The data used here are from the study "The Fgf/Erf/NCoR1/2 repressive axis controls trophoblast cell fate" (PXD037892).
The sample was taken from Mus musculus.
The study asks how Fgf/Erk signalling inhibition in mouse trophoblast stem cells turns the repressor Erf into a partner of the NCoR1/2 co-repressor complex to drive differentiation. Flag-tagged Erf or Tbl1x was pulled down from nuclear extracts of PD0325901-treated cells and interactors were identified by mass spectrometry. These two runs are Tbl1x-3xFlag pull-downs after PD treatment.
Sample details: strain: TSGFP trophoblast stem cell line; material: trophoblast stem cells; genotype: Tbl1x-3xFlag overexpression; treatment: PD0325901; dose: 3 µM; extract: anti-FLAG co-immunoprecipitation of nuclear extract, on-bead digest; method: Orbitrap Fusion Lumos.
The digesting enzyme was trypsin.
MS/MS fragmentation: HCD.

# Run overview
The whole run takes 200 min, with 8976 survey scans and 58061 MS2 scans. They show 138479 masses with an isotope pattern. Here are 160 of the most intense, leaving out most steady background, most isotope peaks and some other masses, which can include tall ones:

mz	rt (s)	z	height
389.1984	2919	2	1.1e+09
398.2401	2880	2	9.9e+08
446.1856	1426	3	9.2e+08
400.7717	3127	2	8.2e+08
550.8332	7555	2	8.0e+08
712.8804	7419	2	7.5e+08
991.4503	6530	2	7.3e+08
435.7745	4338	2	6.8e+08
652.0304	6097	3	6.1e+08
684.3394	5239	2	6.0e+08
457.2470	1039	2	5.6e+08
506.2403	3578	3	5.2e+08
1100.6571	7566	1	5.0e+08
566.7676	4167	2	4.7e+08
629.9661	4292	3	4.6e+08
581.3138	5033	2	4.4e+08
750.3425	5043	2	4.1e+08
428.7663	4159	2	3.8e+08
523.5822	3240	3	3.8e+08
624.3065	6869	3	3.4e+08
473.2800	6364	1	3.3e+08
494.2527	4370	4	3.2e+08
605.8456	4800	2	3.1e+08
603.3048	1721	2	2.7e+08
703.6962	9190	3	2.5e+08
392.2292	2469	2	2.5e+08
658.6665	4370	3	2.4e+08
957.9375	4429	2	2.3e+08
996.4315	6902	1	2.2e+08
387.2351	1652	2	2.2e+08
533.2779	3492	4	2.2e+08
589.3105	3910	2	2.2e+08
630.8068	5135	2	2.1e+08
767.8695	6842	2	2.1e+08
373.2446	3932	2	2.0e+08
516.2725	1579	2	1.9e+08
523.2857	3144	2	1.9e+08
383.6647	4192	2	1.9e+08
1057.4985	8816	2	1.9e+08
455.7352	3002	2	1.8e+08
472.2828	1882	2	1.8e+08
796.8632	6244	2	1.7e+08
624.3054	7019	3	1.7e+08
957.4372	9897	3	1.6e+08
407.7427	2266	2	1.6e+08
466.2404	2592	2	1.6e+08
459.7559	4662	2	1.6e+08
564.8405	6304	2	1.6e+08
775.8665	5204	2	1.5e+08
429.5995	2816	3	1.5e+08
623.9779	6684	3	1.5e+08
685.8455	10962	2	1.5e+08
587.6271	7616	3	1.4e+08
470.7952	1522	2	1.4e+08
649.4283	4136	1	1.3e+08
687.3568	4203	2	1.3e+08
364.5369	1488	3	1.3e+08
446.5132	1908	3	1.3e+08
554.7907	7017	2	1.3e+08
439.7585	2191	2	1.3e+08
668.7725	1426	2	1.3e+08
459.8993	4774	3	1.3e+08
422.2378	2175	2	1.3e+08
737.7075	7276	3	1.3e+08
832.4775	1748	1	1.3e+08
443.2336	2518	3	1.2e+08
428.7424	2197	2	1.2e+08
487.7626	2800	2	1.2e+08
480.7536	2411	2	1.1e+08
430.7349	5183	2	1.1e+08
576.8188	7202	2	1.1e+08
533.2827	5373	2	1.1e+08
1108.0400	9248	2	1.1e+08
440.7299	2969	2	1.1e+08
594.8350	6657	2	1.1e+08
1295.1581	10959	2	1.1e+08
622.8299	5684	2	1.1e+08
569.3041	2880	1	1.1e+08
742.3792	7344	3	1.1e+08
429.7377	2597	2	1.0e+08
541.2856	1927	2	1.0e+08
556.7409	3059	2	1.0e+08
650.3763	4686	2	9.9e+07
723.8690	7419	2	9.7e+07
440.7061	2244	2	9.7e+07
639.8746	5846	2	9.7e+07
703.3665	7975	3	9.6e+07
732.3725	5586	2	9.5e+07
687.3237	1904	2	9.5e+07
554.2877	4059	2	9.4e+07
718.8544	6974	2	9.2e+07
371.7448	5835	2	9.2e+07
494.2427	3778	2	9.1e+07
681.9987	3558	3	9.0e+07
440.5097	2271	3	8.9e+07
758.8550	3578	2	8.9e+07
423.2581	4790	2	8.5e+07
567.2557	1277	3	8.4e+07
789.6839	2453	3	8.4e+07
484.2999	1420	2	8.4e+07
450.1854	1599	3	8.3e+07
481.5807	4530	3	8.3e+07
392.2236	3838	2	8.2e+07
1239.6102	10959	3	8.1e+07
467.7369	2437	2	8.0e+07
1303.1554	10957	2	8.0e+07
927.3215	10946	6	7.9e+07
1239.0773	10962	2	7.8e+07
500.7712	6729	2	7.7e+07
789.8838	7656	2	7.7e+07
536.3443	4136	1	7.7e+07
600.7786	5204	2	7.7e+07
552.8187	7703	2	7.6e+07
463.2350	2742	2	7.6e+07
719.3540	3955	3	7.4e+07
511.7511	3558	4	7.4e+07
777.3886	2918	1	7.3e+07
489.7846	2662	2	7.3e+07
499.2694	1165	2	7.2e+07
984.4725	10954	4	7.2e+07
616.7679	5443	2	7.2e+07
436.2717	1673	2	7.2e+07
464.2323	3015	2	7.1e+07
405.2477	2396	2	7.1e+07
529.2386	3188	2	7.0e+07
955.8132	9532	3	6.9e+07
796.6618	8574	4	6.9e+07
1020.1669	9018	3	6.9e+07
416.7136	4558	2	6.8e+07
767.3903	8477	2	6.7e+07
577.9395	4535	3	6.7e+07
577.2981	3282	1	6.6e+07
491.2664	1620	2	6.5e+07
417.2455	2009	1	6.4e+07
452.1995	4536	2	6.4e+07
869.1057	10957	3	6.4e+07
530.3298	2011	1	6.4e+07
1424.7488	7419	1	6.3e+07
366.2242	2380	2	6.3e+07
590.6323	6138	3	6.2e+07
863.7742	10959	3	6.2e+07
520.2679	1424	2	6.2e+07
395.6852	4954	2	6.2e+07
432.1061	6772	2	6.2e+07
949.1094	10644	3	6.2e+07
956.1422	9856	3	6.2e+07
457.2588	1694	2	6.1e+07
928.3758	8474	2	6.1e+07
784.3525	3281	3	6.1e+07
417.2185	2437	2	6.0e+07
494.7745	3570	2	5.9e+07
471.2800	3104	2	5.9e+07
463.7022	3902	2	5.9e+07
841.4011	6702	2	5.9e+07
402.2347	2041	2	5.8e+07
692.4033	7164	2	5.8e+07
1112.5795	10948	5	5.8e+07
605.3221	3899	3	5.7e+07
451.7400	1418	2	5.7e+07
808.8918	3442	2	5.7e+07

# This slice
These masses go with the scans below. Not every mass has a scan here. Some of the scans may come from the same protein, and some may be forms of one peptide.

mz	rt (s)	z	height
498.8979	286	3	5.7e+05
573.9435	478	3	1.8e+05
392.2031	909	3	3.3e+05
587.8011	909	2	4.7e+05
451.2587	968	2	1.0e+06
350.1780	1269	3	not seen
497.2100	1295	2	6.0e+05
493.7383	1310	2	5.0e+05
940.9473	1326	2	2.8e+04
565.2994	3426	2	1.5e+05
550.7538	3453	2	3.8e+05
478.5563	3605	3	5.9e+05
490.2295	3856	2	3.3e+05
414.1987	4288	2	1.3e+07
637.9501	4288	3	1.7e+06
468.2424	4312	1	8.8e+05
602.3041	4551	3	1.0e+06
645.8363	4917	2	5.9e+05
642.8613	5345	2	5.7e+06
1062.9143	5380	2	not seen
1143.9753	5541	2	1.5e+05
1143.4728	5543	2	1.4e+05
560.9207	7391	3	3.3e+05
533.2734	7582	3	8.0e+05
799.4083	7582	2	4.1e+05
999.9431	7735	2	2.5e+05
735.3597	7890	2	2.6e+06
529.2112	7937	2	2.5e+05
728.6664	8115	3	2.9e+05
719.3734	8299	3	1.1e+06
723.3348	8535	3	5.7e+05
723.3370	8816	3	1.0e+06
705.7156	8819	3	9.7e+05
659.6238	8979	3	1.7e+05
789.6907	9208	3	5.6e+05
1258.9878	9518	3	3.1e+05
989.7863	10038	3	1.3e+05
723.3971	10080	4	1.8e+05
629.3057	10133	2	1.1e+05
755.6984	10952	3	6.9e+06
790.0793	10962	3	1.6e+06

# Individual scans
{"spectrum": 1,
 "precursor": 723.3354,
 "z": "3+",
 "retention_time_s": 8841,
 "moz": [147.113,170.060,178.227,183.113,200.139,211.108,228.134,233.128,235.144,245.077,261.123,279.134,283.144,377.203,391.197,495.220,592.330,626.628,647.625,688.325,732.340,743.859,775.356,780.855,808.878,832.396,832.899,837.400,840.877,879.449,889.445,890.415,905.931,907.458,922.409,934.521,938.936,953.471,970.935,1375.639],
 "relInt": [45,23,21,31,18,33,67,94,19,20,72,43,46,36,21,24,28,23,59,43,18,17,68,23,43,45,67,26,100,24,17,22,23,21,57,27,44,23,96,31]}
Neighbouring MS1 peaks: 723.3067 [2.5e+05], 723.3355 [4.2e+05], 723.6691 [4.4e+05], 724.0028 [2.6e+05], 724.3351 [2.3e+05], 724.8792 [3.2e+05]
Peak annotations:
ion	m/z
y1	147.11
y3	377.20
y7	879.45
y11	1375.64
y11^2	688.33
y13^2	775.36
y14^2	840.88
y15^2	922.41
y16^2	970.94
y16^3	647.63
b2	228.13
b8	890.42
y14-64^2	808.88
y16-64^2	938.94
b2-17	211.11
a2	200.14
int(PY-28)	233.13
int(PY)	261.12
Call: INPYMSSPC(+45.99)HIEM(+15.99)ILTEK (confidence 99%)
From: Large ribosomal subunit protein uL22 (Rpl17, Q9CPR4)

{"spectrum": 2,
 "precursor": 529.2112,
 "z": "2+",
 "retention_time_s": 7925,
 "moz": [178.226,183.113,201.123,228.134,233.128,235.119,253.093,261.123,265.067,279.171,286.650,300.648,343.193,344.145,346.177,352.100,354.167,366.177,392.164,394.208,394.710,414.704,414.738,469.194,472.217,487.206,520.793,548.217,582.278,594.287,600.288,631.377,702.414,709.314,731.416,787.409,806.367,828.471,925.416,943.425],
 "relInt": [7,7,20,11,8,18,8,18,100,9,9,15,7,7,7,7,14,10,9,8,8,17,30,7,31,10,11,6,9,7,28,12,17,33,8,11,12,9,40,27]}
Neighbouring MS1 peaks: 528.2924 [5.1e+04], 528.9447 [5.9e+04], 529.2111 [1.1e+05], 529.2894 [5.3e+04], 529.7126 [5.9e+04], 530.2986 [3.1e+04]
Peak annotations:
ion	m/z
y2	265.07
y3	352.10
b2	228.13
Call: INPYMSSPC(+45.99) (confidence 50%)
From: Large ribosomal subunit protein uL22 (Rpl17, Q9CPR4), if the peptide is right

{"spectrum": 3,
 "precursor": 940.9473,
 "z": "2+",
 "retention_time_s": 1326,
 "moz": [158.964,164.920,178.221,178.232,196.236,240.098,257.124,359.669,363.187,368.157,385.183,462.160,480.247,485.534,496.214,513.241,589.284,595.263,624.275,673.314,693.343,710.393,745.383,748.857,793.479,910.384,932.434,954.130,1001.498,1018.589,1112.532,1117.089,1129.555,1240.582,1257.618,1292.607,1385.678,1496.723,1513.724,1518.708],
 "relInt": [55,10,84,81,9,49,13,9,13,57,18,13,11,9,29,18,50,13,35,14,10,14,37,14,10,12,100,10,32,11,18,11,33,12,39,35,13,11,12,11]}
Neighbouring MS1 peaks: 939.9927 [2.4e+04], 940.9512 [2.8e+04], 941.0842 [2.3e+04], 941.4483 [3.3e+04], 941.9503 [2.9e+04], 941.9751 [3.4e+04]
Peak annotations:
ion	m/z
y3	363.19
y5	589.28
y6	745.38
y8	1001.50
y9	1129.56
y10	1257.62
y11	1385.68
y11^2	693.34
y12	1513.72
b2	240.10
b3	368.16
b4	496.21
b5	624.28
b10	1292.61
b12	1518.71
y9-17	1112.53
y10-17	1240.58
y12-17	1496.72
y12-17^2	748.86
precursor-17^2	932.43
int(QQ)	257.12
int(QQQ)	385.18
int(QQQQ)	513.24
Call: (-17.03)-QQQQQQQQQRPESEK (confidence 99%)
From: ATP-dependent RNA helicase DHX29 (Dhx29, Q6PGC1)

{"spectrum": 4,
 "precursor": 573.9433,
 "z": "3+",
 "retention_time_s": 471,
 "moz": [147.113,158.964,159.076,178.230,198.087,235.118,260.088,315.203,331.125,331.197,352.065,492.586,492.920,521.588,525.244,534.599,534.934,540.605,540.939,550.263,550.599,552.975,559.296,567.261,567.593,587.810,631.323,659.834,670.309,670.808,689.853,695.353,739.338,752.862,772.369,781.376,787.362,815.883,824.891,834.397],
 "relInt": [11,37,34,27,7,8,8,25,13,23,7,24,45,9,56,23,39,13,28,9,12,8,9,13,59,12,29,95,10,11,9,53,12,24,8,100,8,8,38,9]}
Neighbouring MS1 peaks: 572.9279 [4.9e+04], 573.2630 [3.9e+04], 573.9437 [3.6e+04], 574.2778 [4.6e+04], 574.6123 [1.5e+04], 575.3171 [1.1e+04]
Peak annotations:
ion	m/z
y1	147.11
y3	315.20
y10^2	559.30
y11^2	587.81
y12^2	631.32
y13^2	659.83
y14^2	695.35
y15^2	752.86
y16^2	781.38
y17^2	824.89
y17^3	550.26
b2	159.08
b4	331.13
b17^2	787.36
y16-18^2	772.37
y17-18^2	815.88
b3-18	198.09
int(PH)	235.12
int(SGD)	260.09
y17^3 13C	550.60
Call: ASGDAGSGSRPHHSTPAK (confidence 99%)
From: General transcription factor 3C polypeptide 1 (Gtf3c1, Q8K284)

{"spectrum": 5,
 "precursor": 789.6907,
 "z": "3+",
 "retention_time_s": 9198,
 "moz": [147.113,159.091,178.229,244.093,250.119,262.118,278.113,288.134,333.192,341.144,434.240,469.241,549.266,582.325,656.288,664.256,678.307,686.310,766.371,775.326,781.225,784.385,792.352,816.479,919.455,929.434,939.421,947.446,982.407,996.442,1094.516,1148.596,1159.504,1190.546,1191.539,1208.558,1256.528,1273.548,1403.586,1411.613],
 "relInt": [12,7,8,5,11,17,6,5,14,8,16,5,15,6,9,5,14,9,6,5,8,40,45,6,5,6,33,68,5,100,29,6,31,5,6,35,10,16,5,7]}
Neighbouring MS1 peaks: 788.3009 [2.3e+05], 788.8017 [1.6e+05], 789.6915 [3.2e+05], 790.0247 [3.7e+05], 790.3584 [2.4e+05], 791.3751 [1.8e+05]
Peak annotations:
ion	m/z
y1	147.11
y2	333.19
y3	434.24
y4	549.27
y5	678.31
y6	792.35
y7	939.42
y8	996.44
y9	1159.50
y10	1273.55
b5	469.24
b6	582.33
b8	784.39
b9	947.45
b10	1094.52
b11	1208.56
b12^2	686.31
y6-17	775.33
y10-17	1256.53
y11-17	1403.59
b8-18	766.37
b9-18	929.43
b11-18	1190.55
b11-17	1191.54
b13-17	1411.61
a9	919.46
int(NE)	244.09
int(NY-28)	250.12
int(FN)	262.12
int(NY)	278.11
int(TW)	288.13
int(PGAD)	341.14
imm. W	159.09
Call: KPGADLSDYFNYGFNEDTWK (confidence 99%)
From: Pre-mRNA 3'-end-processing factor FIP1 (Fip1l1, Q9D824)

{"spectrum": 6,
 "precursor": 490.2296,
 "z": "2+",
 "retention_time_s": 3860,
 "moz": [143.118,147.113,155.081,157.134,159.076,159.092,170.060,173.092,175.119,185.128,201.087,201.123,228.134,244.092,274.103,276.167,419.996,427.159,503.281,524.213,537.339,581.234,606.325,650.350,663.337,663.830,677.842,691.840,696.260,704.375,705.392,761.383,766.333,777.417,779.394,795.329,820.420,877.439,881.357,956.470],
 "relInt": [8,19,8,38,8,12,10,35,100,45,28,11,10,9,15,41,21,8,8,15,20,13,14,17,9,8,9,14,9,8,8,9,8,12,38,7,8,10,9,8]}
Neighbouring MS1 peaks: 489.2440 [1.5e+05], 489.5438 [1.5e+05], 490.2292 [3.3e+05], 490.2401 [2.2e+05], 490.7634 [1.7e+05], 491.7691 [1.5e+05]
Peak annotations:
ion	m/z
y1	175.12
y2	276.17
y3	427.16
y4	524.21
y5	581.23
y6	696.26
y7	795.33
b2	185.13
a2	157.13
int(GP)	155.08
Call: ALVDGPC(+47.98)TR (confidence 90%)
From: Large ribosomal subunit protein eL14 (Rpl14, Q9CR57)

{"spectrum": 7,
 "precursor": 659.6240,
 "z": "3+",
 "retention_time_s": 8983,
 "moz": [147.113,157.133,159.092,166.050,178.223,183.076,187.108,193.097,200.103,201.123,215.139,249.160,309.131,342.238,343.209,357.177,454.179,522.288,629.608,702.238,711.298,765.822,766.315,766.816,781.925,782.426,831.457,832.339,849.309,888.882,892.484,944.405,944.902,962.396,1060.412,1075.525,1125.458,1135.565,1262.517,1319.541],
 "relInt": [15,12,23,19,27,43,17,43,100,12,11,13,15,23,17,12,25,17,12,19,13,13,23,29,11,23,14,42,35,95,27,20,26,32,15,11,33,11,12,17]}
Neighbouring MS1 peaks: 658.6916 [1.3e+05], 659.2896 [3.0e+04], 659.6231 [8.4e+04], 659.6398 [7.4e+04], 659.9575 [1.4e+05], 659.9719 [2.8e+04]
Peak annotations:
ion	m/z
y1	147.11
y4	454.18
y6	702.24
y7	849.31
y8	962.40
y9	1125.46
y10	1262.52
y11	1319.54
y14^2	832.34
y15^2	888.88
b2	200.10
y13-18^2	765.82
y13-17^2	766.32
b2-17	183.08
int(QLD)	357.18
y13-17^2 13C	766.82
Call: AQLDQTGHYLFC(+45.99)VC(+45.99)GTK via the M+1 peak (confidence 99%)
From: Transducin beta-like protein 3 (Tbl3, Q8C4J7)

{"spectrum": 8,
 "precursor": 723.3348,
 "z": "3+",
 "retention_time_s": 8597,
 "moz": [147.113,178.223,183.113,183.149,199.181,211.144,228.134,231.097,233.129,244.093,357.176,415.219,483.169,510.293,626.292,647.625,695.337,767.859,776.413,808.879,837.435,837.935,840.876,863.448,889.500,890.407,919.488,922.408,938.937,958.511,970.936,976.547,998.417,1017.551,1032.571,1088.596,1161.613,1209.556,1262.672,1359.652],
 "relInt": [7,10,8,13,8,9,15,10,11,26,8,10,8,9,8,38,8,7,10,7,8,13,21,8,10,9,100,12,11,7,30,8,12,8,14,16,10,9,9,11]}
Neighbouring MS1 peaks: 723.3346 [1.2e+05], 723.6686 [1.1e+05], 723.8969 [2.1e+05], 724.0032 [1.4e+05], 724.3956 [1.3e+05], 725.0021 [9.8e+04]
Same precursor as scan 1, but 4 min earlier. A modification may sit on another residue here, which would move the fragments between the two sites. Shared peaks include that scan's b2, y1, y14^2, y15^2, y16^2 and y16^3.
Peak annotations:
ion	m/z
y1	147.11
y7	863.45
y8	976.55
y11	1359.65
y14^2	840.88
y15^2	922.41
y16^2	970.94
y16^3	647.63
b2	228.13
y14-64^2	808.88
y15-64^2	890.41
y16-64^2	938.94
Call: INPYM(+15.99)SSPC(+45.99)HIEMILTEK (confidence 90%)
From: Large ribosomal subunit protein uL22 (Rpl17, Q9CPR4)
Probable co-eluting peptide: LATELPDLFQTAK [z=2] - b4 415.22, y8 919.49, y9 1032.57, y10 1161.61

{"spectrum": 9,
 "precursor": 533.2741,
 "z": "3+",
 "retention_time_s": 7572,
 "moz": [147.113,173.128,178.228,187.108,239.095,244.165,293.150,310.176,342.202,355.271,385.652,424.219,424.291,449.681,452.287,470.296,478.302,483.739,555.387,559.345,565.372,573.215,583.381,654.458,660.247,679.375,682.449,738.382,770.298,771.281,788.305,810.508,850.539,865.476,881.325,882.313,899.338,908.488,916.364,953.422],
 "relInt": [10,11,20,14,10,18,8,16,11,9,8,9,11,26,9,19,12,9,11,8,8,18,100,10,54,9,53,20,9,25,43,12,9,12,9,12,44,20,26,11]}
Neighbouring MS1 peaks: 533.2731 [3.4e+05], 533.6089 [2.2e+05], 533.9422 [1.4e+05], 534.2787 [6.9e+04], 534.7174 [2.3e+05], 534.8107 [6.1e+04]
Peak annotations:
ion	m/z
y1	147.11
y2	310.18
y3	424.22
y4	573.22
y5	660.25
y6	788.31
y7	916.36
b3	355.27
b4	470.30
b5	583.38
b6	682.45
b7	810.51
y2-17	293.15
y6-18	770.30
y6-17	771.28
y6-18^2	385.65
y7-17	899.34
y7-18^2	449.68
b4-18	452.29
b5-18	565.37
a5	555.39
a6	654.46
int(LLD)	342.20
Call: KLLDLVQQSC(+45.99)NYK (confidence 99%)
From: NHP2-like protein 1 (Snu13, Q9D0T1)

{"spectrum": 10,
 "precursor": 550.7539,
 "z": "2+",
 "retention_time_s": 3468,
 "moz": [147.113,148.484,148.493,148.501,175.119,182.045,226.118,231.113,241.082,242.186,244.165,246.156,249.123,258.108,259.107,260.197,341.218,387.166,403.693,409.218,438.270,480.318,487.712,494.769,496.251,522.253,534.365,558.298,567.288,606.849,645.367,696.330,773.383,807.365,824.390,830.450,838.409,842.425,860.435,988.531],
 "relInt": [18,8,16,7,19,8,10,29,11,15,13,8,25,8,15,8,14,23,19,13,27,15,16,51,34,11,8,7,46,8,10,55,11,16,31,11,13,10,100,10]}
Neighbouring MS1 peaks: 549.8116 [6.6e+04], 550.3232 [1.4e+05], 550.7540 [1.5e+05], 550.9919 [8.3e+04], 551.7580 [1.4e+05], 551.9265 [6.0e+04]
Peak annotations:
ion	m/z
y1	175.12
y2	246.16
y3	409.22
y4	496.25
y5	567.29
y6	696.33
y7	824.39
y7-17	807.37
y7-18^2	403.69
b2-18	259.11
b3-18	387.17
a2	249.12
Call: EFQEASYAR (confidence 99%)
From: Polyhomeotic-like protein 1 (Phc1, Q64028)

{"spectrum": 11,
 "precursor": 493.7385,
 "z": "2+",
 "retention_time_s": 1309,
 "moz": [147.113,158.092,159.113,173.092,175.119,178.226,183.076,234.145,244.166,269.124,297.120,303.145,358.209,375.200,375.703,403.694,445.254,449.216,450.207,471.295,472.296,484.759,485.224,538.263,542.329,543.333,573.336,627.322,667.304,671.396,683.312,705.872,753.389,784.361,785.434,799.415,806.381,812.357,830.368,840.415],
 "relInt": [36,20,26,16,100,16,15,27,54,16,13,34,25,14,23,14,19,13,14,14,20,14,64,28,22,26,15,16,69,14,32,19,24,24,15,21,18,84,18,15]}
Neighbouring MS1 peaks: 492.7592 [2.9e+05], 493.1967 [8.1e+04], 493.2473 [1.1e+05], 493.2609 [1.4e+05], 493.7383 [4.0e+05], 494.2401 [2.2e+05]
Peak annotations:
ion	m/z
y1	175.12
y3	375.20
y4	538.26
y5	667.30
b3	449.22
b5	683.31
b6	812.36
y1-17	158.09
y6-17	806.38
y6-17^2	403.69
b2-17	303.15
a6	784.36
precursor-17^2	485.22
Call: YREYAER (confidence 99%)
From: Pre-mRNA 3'-end-processing factor FIP1 (Fip1l1, Q9D824)

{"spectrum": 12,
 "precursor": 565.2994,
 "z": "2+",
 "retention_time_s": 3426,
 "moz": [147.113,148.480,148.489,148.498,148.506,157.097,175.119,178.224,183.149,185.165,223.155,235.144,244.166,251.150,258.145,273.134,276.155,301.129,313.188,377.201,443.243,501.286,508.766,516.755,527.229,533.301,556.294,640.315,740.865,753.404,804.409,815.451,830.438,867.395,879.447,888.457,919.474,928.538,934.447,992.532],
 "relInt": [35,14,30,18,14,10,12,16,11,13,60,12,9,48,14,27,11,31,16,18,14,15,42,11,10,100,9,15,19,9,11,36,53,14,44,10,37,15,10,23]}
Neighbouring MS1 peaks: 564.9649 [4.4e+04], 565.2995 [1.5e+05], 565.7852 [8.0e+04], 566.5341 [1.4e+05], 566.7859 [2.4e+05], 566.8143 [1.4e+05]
Against scan 1, the neutral mass is about 1038.40 Da lighter. Shared peaks include scan 1's y1, y3 and y7.
Peak annotations:
ion	m/z
y1	147.11
y2	276.16
y3	377.20
y7	879.45
y8	992.53
b2	251.15
b4	527.23
b5	640.32
b6	753.40
y2-18	258.15
y7-64	815.45
y8-64	928.54
a2	223.16
precursor-64^2	533.30
precursor-18^2	556.29
Call: HIEM(+15.99)ILTEK (confidence 99%)
From: Large ribosomal subunit protein uL22 (Rpl17, Q9CPR4)

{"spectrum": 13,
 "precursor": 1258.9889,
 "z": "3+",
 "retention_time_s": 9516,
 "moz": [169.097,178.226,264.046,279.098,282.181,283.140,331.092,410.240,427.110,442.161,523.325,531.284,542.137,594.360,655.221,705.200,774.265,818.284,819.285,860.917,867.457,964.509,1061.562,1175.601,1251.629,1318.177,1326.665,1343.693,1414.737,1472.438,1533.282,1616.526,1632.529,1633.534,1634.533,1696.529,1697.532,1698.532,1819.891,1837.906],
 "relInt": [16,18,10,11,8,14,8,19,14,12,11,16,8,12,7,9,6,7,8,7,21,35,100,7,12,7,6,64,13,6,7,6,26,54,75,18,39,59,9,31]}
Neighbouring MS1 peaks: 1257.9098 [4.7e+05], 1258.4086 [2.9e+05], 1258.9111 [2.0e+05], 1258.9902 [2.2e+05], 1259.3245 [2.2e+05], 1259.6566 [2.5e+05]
Peak annotations: no assignments
Call: not identified

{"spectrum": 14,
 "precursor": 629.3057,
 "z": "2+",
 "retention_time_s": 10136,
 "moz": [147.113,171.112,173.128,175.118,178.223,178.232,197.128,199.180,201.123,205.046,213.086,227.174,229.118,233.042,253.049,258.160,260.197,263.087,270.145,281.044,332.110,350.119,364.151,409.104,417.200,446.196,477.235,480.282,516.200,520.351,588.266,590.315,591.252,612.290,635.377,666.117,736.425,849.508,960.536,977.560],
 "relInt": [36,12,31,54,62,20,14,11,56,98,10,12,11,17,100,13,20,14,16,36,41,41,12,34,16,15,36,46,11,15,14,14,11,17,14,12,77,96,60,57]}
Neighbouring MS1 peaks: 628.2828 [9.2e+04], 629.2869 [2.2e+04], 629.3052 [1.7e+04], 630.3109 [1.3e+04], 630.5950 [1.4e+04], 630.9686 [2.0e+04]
Peak annotations:
ion	m/z
y1	147.11
y2	260.20
y4	520.35
y5	635.38
y6	736.43
y7	849.51
y8	977.56
b2	281.04
b3	409.10
y8-17	960.54
y8-18^2	480.28
a2	253.05
int(IL-28)	199.18
int(IL)	227.17
int(TDF)	364.15
int(LTDF)	477.24
Call: C(+45.99)MQLTDFILK (confidence 99%)
From: Large ribosomal subunit protein eL14 (Rpl14, Q9CR57)

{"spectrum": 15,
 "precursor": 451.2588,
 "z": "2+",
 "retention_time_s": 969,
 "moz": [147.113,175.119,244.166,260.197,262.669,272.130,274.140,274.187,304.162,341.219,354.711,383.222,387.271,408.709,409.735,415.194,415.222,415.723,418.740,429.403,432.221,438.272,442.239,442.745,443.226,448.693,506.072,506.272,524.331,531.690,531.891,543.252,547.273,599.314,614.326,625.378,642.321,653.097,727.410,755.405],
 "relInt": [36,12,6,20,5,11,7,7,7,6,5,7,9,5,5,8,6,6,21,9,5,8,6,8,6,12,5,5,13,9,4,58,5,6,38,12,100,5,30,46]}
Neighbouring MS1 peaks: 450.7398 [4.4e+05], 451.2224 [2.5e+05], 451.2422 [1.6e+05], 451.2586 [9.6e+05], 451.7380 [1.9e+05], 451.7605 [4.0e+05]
Peak annotations:
ion	m/z
y1	147.11
y2	260.20
y4^2	244.17
b3	415.19
b4	543.25
b4^2	272.13
b5	642.32
b6	755.41
a5	614.33
a6	727.41
precursor-17^2	442.75
int(QVI)	341.22
Call: REEQVIK (confidence 85%)
From: Transducin beta-like protein 3 (Tbl3, Q8C4J7)

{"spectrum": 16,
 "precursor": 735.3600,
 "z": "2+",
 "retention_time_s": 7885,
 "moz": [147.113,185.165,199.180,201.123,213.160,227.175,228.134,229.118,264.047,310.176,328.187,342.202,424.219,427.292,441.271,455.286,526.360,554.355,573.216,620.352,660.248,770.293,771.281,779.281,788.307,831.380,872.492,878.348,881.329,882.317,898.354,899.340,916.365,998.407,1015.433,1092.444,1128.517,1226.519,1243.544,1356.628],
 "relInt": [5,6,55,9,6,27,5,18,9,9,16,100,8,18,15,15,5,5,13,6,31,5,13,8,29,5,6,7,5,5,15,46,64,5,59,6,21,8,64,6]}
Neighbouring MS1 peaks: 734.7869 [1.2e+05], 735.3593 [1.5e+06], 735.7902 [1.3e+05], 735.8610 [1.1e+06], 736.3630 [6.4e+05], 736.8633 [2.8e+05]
Against scan 9, this peptide measures about 128.10 Da lighter. Shared peaks include that scan's y1, y2, y3, y4, y5, y6 and y7. Shifted by that mass: scan 9's b3 to 227.18 (b2 here), b4 to 342.20 (b3 here), b5 to 455.29 (b4 here), b6 to 554.36 (b5 here).
Peak annotations:
ion	m/z
y1	147.11
y2	310.18
y3	424.22
y4	573.22
y5	660.25
y6	788.31
y7	916.37
y8	1015.43
y9	1128.52
y10	1243.54
y11	1356.63
b2	227.18
b3	342.20
b4	455.29
b5	554.36
y6-18	770.29
y6-17	771.28
y7-18	898.35
y7-17	899.34
y8-17	998.41
y10-17	1226.52
a2	199.18
a4	427.29
a5	526.36
int(LV-28)	185.17
int(LD-28)	201.12
int(LV)	213.16
int(VQ)	228.13
int(LD)	229.12
int(C(+45.99)N)	264.05
int(DLV)	328.19
int(LDLV)	441.27
Call: LLDLVQQSC(+45.99)NYK (confidence 99%)
From: NHP2-like protein 1 (Snu13, Q9D0T1)

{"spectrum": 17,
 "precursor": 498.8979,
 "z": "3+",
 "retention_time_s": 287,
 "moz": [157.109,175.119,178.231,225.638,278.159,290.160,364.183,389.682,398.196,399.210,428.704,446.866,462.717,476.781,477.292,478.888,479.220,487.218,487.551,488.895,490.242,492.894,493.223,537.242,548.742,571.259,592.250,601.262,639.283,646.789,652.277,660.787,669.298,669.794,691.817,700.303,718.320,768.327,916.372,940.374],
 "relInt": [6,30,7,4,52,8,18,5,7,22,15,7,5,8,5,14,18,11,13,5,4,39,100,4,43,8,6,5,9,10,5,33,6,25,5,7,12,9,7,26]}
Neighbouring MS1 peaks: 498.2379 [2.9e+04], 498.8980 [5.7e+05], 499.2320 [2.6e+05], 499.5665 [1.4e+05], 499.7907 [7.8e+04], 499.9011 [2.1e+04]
Peak annotations: no assignments
Call: unknown

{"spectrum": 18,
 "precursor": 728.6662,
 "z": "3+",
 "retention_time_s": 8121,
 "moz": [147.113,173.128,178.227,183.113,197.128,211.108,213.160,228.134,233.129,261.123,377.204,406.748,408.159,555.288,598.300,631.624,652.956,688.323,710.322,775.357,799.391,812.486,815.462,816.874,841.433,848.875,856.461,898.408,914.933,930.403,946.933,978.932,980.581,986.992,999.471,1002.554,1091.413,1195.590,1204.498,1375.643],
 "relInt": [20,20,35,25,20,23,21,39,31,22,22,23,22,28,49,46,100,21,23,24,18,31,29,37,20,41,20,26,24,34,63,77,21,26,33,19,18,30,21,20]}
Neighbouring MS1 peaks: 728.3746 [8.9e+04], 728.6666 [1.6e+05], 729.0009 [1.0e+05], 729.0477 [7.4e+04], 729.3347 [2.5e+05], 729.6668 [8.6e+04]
Compared with scan 1, this peptide measures about 15.99 Da heavier. Recurring here: scan 1's b2, y1, y3, y11, y11^2 and y13^2. Moved by the same mass, divided by the ion's charge: scan 1's y14^2 to 848.88, y15^2 to 930.40, y16^2 to 978.93, y16^3 to 652.96.
Peak annotations:
ion	m/z
y1	147.11
y3	377.20
y11	1375.64
y11^2	688.32
y13^2	775.36
y14^2	848.88
y15^2	930.40
y16^2	978.93
y16^3	652.96
b2	228.13
y14-64^2	816.87
y15-64^2	898.41
y16-64^2	946.93
b2-17	211.11
int(PYM(+15.99))	408.16
Call: INPYM(+15.99)SSPC(+45.99)HIEM(+15.99)ILTEK (confidence 90%)
From: Large ribosomal subunit protein uL22 (Rpl17, Q9CPR4)

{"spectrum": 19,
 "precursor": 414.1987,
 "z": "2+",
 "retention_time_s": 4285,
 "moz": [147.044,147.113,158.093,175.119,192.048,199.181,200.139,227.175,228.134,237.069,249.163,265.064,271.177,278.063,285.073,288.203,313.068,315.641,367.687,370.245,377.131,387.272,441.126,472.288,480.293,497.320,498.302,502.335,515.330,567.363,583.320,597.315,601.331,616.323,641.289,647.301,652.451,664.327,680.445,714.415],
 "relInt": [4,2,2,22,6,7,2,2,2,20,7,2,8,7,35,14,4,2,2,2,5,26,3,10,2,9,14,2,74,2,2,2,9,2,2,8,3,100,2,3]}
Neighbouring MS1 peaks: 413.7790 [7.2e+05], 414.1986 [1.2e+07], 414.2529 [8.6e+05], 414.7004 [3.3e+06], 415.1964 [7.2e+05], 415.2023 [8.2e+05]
Peak annotations:
ion	m/z
y1	175.12
y3	387.27
y5	515.33
y6	664.33
b2	313.07
b4	441.13
y1-17	158.09
y3-17	370.25
y5-17	498.30
y6-17	647.30
a2	285.07
int(C(+45.99)AG)	278.06
Call: YC(+45.99)AGLVR (confidence 80%) / YC(+45.99)AGVLR (confidence 10%)
The order of two neighbouring residues is in doubt.
From: GTPase Era, mitochondrial (Eral1, Q9CZU4), if the peptide is right

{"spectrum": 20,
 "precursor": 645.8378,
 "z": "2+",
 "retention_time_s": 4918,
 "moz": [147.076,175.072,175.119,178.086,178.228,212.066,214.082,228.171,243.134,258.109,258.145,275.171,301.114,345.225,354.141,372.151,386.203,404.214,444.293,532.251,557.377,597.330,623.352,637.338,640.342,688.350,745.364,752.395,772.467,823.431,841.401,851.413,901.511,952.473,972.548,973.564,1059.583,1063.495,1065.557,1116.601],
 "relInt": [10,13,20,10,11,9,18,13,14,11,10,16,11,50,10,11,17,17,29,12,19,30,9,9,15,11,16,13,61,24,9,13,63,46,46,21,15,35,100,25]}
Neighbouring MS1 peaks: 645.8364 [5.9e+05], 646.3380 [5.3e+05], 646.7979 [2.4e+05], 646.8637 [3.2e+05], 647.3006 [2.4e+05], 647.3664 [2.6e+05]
Peak annotations:
ion	m/z
y1	175.12
y3	345.23
y4	444.29
y5	557.38
y7	772.47
y8	901.51
y9	972.55
y10	1059.58
y11	1116.60
b2	175.07
b3-18	214.08
b4-18	301.11
b5-18	372.15
a2	147.08
int(EQ)	258.11
Call: SSGSAEQSLVGLR (confidence 99%)
From: Zinc finger protein 687 (Znf687, Q9D2D7)

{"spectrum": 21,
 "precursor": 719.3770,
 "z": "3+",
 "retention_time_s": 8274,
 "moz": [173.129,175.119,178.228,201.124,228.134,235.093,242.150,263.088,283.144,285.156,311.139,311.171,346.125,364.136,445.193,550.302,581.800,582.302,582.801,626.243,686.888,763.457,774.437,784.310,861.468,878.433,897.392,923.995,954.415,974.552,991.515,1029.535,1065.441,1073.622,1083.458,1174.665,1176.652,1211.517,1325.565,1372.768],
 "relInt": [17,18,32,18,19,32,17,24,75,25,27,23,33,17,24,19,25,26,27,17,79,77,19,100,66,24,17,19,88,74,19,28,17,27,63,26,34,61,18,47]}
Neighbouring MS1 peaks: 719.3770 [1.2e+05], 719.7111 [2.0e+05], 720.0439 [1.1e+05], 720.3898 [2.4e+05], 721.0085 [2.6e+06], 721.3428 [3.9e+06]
Peak annotations:
ion	m/z
y1	175.12
y6	763.46
y10	1176.65
y12	1372.77
y12^2	686.89
b2	311.14
a2	283.14
Call: YFTSDGLPVGDLQPLHIQR (confidence 90%)
From: Mdm2-binding protein (Mtbp, Q8BJS8)

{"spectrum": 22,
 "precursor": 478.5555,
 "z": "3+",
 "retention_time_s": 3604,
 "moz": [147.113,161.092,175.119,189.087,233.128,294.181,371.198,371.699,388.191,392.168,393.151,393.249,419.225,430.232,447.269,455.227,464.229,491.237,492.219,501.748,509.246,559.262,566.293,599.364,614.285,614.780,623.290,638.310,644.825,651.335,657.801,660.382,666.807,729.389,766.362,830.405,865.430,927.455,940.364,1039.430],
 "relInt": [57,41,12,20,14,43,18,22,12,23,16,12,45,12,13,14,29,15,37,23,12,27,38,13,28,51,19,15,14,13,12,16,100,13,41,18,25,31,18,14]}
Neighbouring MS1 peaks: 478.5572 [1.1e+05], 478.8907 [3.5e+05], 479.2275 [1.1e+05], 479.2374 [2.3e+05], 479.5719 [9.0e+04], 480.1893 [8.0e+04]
Peak annotations:
ion	m/z
y1	147.11
y2	294.18
y3	393.25
y5	651.34
y6	766.36
y7	865.43
y8^2	501.75
y9^2	559.26
y10^2	623.29
y11^2	666.81
b2	189.09
b7^2	392.17
y10-18^2	614.29
y10-17^2	614.78
y11-18^2	657.80
a2	161.09
Call: TSQDHVDEEVFK (confidence 99%)
From: Serine/threonine-protein kinase RIO1 (Riok1, Q922Q2)

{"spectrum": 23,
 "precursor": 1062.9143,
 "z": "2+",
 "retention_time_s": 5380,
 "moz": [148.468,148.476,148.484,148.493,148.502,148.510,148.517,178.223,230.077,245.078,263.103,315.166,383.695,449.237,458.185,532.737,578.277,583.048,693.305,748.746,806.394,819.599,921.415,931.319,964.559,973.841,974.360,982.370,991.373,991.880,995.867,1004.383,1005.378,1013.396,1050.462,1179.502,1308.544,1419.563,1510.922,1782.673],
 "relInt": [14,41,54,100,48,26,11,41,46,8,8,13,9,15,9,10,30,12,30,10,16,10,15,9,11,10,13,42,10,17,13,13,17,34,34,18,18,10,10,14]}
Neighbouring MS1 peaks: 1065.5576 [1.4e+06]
Peak annotations:
ion	m/z
y5	449.24
y6	578.28
y7	693.31
y8	806.39
y9	921.42
y10	1050.46
y11	1179.50
y12	1308.54
y16	1782.67
b3	230.08
b5	458.19
y13-18	1419.56
Call: DGGLDDDEEEEDLDEGSGTK (confidence 99%)
From: General transcription factor 3C polypeptide 1 (Gtf3c1, Q8K284)

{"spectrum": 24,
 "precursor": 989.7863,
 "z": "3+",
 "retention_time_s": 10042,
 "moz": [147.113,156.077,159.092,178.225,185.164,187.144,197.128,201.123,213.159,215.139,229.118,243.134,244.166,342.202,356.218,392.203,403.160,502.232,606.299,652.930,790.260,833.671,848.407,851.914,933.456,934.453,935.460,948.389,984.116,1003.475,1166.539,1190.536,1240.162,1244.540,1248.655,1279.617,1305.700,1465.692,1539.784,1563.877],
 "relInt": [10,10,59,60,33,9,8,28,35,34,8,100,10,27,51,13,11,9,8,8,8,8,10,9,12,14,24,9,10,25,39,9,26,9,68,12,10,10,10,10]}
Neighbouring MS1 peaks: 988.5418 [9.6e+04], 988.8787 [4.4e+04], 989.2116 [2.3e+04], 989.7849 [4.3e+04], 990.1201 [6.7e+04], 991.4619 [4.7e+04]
Peak annotations:
ion	m/z
y1	156.08
y3	392.20
y5	606.30
y9	1003.48
y10	1166.54
y11	1279.62
y12	1465.69
b2	213.16
b3	342.20
a2	185.16
precursor-17^3	984.12
imm. W	159.09
Call: LVELSGGTGGDEEEEWLYGGPWDVHVH (confidence 90%)
From: Pre-mRNA 3'-end-processing factor FIP1 (Fip1l1, Q9D824)

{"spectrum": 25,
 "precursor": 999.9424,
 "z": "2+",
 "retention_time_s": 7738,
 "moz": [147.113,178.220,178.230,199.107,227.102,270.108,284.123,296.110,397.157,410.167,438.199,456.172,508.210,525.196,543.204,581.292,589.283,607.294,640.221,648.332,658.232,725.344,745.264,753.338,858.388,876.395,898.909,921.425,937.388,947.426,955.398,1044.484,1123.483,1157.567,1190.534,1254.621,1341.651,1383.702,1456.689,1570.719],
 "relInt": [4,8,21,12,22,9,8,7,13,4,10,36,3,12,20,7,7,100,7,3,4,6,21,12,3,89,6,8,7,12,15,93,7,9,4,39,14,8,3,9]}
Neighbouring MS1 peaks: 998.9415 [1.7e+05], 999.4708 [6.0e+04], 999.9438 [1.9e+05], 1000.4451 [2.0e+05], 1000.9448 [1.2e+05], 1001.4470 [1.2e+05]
Peak annotations:
ion	m/z
y1	147.11
y2	296.11
y3	397.16
y5	607.29
y8	876.40
y9	947.43
y10	1044.48
y11	1157.57
y12	1254.62
y13	1341.65
y14	1456.69
y16	1570.72
y18^2	898.91
b6	543.20
b7	658.23
b8	745.26
b10	955.40
b12	1123.48
y5-18	589.28
y8-18	858.39
b6-18	525.20
b7-18	640.22
b10-18	937.39
int(PE-28)	199.11
int(PE)	227.10
int(PGD)	270.11
int(PEG)	284.12
int(PAPGD)	438.20
int(PEGGD)	456.17
int(PGDPLT)	581.29
Call: SDPEGGDSPLPAPGDPLTC(+45.99)K (confidence 99%)
From: Zinc finger protein 687 (Znf687, Q9D2D7)

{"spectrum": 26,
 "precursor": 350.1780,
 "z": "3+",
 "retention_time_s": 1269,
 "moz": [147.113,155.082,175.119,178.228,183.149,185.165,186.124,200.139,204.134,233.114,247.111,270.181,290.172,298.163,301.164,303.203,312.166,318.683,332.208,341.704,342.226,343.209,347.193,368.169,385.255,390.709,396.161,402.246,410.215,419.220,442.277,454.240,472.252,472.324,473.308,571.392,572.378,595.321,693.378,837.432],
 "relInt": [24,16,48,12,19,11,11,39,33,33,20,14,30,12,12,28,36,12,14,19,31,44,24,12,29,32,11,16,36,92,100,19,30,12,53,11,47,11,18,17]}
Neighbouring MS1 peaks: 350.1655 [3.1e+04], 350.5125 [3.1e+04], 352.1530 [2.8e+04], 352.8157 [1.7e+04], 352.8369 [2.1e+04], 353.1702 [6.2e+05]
Peak annotations:
ion	m/z
y1	175.12
y3	385.26
y4	442.28
y5^2	290.17
y6^2	318.68
y7	693.38
y7^2	347.19
y8^2	390.71
y9	837.43
y9^2	419.22
y10^3	312.17
y9-18^2	410.22
int(GP)	155.08
Call: GGPGSGGHGPLR (confidence 90%)
From: Zinc finger protein 687 (Znf687, Q9D2D7)

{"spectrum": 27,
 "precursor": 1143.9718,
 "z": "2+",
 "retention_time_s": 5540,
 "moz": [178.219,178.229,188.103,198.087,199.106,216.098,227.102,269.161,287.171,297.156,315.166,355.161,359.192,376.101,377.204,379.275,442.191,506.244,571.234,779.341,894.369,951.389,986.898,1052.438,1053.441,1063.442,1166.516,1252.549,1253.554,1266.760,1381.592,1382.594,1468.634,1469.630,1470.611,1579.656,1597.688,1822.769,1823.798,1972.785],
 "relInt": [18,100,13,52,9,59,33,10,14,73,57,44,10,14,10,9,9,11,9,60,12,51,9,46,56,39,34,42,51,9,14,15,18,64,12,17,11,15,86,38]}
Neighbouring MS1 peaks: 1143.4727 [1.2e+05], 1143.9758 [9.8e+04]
Peak annotations:
ion	m/z
y3	377.20
y4	506.24
y7	779.34
y8	894.37
y9	951.39
y10	1052.44
y12	1252.55
y13	1381.59
y14	1468.63
y17	1822.77
b2	216.10
b3	315.17
y3-18	359.19
y15-17	1579.66
b2-18	198.09
b3-18	297.16
a2	188.10
a3	287.17
int(PE-28)	199.11
int(PE)	227.10
int(PEQ)	355.16
int(C(+45.99)PE)	376.10
int(PEQS)	442.19
int(PEQSE)	571.23
y10 13C	1053.44
y12 13C	1253.55
y13 13C	1382.59
y14 13C	1469.63
Call: NTVC(+45.99)PEQSESLTGDSGEEETK via the M+1 peak (confidence 99%)
From: Zinc finger protein 687 (Znf687, Q9D2D7)

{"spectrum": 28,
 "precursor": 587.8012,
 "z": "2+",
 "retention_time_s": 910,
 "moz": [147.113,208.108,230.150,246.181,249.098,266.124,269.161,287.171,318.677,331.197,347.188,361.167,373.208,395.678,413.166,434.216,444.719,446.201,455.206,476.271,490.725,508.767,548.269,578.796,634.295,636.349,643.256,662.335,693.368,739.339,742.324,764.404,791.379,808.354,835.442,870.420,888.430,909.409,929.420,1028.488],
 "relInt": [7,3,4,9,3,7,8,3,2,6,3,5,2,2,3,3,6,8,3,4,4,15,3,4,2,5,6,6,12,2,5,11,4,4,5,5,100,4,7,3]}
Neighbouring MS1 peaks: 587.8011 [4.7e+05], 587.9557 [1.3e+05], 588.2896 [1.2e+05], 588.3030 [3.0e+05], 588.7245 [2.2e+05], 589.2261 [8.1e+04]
Peak annotations:
ion	m/z
y1	147.11
y2	246.18
y4	476.27
y6	662.34
y7	791.38
y8	888.43
y8^2	444.72
y9^2	508.77
b3	287.17
b9	929.42
b10	1028.49
y8-18	870.42
b3-18	269.16
precursor-18^2	578.80
int(TK)	230.15
int(PEGE)	413.17
int(PEGETE)	643.26
Call: GTKPEGETEVK (confidence 99%)
From: Spermatid perinuclear RNA-binding protein (Strbp, Q91WM1)
Probable co-eluting peptide: HQPTSTSSTAAGPAHPSK [z=3] - b2 266.12, y3 331.20, y6 636.35, y7 693.37, b7 739.34, y8 764.40, y9 835.44

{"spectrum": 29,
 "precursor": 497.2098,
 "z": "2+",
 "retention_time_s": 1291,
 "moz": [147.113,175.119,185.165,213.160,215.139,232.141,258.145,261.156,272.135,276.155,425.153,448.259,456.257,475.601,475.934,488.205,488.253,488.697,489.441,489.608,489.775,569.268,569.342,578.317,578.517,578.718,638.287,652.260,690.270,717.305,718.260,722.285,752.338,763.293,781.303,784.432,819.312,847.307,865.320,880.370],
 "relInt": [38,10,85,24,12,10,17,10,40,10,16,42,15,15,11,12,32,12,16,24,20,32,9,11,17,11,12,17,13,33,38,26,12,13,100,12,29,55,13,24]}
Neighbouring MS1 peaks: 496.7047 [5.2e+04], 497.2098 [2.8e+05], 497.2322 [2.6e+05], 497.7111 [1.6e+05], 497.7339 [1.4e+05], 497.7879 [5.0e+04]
Peak annotations:
ion	m/z
y1	147.11
y2	276.16
y3	425.15
y6	722.29
b2	272.14
b5	569.27
b6	718.26
b7	847.31
y2-18	258.15
a6	690.27
a7	819.31
precursor-18^2	488.21
precursor-17^2	488.70
Call: RDPEAC(+45.99)EK (confidence 98%)
From: Transducin beta-like protein 3 (Tbl3, Q8C4J7)

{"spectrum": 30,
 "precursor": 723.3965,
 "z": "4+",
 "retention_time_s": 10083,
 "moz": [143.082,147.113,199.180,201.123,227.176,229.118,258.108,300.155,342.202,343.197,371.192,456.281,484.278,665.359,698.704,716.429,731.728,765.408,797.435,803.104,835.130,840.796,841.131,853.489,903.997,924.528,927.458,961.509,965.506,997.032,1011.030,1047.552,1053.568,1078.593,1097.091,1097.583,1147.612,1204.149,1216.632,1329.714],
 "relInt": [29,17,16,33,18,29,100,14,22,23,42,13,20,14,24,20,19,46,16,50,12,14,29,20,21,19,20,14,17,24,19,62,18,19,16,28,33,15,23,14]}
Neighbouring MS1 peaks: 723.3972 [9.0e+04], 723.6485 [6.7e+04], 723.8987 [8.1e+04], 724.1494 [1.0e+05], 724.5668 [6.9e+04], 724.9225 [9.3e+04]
Peak annotations:
ion	m/z
y1	147.11
y6	716.43
y7	853.49
y8	924.53
y9	1053.57
y10	1216.63
y11	1329.71
y11^2	665.36
y15^2	904.00
y16^2	961.51
y17^2	997.03
y18^2	1047.55
y18^3	698.70
y19^2	1097.09
y19^3	731.73
y20^2	1147.61
y20^3	765.41
y21^2	1204.15
y21^3	803.10
y22^3	840.80
b2	143.08
b3	258.11
b4	371.19
b5	484.28
b19-17^2	1011.03
a4	343.20
a5	456.28
int(LL-28)	199.18
int(TV)	201.12
int(LL)	227.18
int(DL)	229.12
int(ADL)	300.16
int(DLL)	342.20
y22^3 13C	841.13
y19^2 13C	1097.58
Call: AADLLLTVTADHNLLLYEAHSLQLQK (confidence 99%)
From: Transducin beta-like protein 3 (Tbl3, Q8C4J7)

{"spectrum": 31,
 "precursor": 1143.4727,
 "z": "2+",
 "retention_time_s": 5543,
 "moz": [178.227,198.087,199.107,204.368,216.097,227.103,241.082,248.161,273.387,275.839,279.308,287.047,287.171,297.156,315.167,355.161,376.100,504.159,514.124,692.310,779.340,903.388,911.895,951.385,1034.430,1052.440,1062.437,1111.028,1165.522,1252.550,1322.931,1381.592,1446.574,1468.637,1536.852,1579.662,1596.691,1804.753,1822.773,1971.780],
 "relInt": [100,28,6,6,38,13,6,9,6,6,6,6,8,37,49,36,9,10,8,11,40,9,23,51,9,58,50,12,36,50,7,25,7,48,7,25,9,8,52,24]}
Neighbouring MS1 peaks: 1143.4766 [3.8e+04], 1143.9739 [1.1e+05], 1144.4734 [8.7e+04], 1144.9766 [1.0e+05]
Peak annotations:
ion	m/z
y2	248.16
y6	692.31
y7	779.34
y9	951.39
y10	1052.44
y11	1165.52
y12	1252.55
y13	1381.59
y14	1468.64
y15	1596.69
y17	1822.77
y17^2	911.90
y18	1971.78
b2	216.10
b3	315.17
y10-18	1034.43
y15-17	1579.66
y17-18	1804.75
y17-17^2	903.39
b2-18	198.09
b3-18	297.16
a3	287.17
int(PE-28)	199.11
int(PE)	227.10
int(PEQ)	355.16
int(C(+45.99)PE)	376.10
int(C(+45.99)PEQ)	504.16
Call: NTVC(+45.99)PEQSESLTGDSGEEETK (confidence 99%)
From: Zinc finger protein 687 (Znf687, Q9D2D7)

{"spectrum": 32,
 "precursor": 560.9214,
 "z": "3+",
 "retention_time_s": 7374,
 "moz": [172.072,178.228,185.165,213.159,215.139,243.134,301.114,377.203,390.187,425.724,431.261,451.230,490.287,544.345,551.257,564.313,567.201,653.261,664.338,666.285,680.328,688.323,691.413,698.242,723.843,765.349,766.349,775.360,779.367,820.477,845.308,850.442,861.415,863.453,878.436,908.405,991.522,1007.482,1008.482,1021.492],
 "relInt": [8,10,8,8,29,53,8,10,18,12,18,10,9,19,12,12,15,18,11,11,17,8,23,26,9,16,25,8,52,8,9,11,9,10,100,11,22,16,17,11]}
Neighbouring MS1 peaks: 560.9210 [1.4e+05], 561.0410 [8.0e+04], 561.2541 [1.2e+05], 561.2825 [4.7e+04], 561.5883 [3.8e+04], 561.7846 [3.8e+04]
Peak annotations:
ion	m/z
y3	377.20
y4	490.29
y7	863.45
y11^2	680.33
y12^2	723.84
Call: M(+15.99)SSPC(+45.99)HIEMILTEK (confidence 70%) / MSSPC(+45.99)HIEM(+15.99)ILTEK (confidence 5%)
These differ only in where the modification sits.
From: Large ribosomal subunit protein uL22 (Rpl17, Q9CPR4), if the peptide is right

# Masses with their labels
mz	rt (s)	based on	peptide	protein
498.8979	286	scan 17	not assigned	-
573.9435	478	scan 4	ASGDAGSGSRPHHSTPAK	Gtf3c1
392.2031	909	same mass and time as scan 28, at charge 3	GTKPEGETEVK	Strbp
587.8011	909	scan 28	GTKPEGETEVK	Strbp
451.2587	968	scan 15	REEQVIK	Tbl3
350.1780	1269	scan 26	GGPGSGGHGPLR	Znf687
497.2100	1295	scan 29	RDPEAC(+45.99)EK	Tbl3
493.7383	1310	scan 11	YREYAER	Fip1l1
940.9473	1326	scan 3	(-17.03)-QQQQQQQQQRPESEK	Dhx29
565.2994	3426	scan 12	HIEM(+15.99)ILTEK	Rpl17
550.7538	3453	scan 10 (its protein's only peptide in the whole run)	EFQEASYAR	Phc1 (rests on one peptide)
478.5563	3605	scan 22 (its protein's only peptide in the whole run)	TSQDHVDEEVFK	Riok1 (rests on one peptide)
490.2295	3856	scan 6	ALVDGPC(+47.98)TR	Rpl14
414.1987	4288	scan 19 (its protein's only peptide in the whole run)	YC(+45.99)AGLVR (uncertain)	Eral1, if the peptide is right (rests on one peptide)
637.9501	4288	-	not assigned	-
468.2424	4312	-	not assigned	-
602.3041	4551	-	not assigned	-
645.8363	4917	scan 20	SSGSAEQSLVGLR	Znf687
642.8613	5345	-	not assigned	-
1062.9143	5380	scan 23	DGGLDDDEEEEDLDEGSGTK	Gtf3c1
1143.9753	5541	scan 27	NTVC(+45.99)PEQSESLTGDSGEEETK via the M+1 peak	Znf687
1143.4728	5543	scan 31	NTVC(+45.99)PEQSESLTGDSGEEETK	Znf687
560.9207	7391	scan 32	M(+15.99)SSPC(+45.99)HIEMILTEK (uncertain)	Rpl17, if the peptide is right
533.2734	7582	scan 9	KLLDLVQQSC(+45.99)NYK	Snu13
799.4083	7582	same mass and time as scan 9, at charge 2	KLLDLVQQSC(+45.99)NYK	Snu13
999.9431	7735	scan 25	SDPEGGDSPLPAPGDPLTC(+45.99)K	Znf687
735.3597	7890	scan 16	LLDLVQQSC(+45.99)NYK	Snu13
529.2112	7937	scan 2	INPYMSSPC(+45.99) (only a guess)	Rpl17, if the peptide is right
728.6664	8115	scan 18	INPYM(+15.99)SSPC(+45.99)HIEM(+15.99)ILTEK	Rpl17
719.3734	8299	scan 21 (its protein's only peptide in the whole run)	YFTSDGLPVGDLQPLHIQR	Mtbp (rests on one peptide)
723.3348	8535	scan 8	INPYM(+15.99)SSPC(+45.99)HIEMILTEK	Rpl17
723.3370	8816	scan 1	INPYMSSPC(+45.99)HIEM(+15.99)ILTEK	Rpl17
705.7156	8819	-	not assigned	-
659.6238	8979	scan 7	AQLDQTGHYLFC(+45.99)VC(+45.99)GTK via the M+1 peak	Tbl3
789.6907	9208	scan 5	KPGADLSDYFNYGFNEDTWK	Fip1l1
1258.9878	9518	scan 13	not assigned	-
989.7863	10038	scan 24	LVELSGGTGGDEEEEWLYGGPWDVHVH	Fip1l1
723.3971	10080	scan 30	AADLLLTVTADHNLLLYEAHSLQLQK	Tbl3
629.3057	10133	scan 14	C(+45.99)MQLTDFILK	Rpl14
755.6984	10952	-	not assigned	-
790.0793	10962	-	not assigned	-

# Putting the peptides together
- Scans 1, 8, 12 and 18: 2 peptides of Large ribosomal subunit protein uL22 (Rpl17, Q9CPR4). These scans cover residues 136-153 of its 184 residues. Scans 2 and 32 may belong here too.
- Scans 4 and 23: 2 peptides of General transcription factor 3C polypeptide 1 (Gtf3c1, Q8K284). These scans cover residues 505-522 and 1603-1622 of its 2101 residues.
- Scans 5, 11 and 24: 3 peptides of Pre-mRNA 3'-end-processing factor FIP1 (Fip1l1, Q9D824). These scans cover residues 9-35, 166-185 and 494-500 of its 581 residues.
- Scans 6 and 14: 2 peptides of Large ribosomal subunit protein eL14 (Rpl14, Q9CR57). These scans cover residues 36-44 and 54-63 of its 217 residues.
- Scans 7, 15, 29 and 30: 4 peptides of Transducin beta-like protein 3 (Tbl3, Q8C4J7). These scans cover residues 30-46, 303-328, 647-653 and 691-698 of its 801 residues.
- Scans 9 and 16: 2 peptides of NHP2-like protein 1 (Snu13, Q9D0T1). These scans cover residues 21-33 of its 128 residues.
- Scans 20, 25, 26, 27 and 31: 4 peptides of Zinc finger protein 687 (Znf687, Q9D2D7). These scans cover residues 90-110, 1103-1114, 1117-1129 and 1184-1203 of its 1237 residues.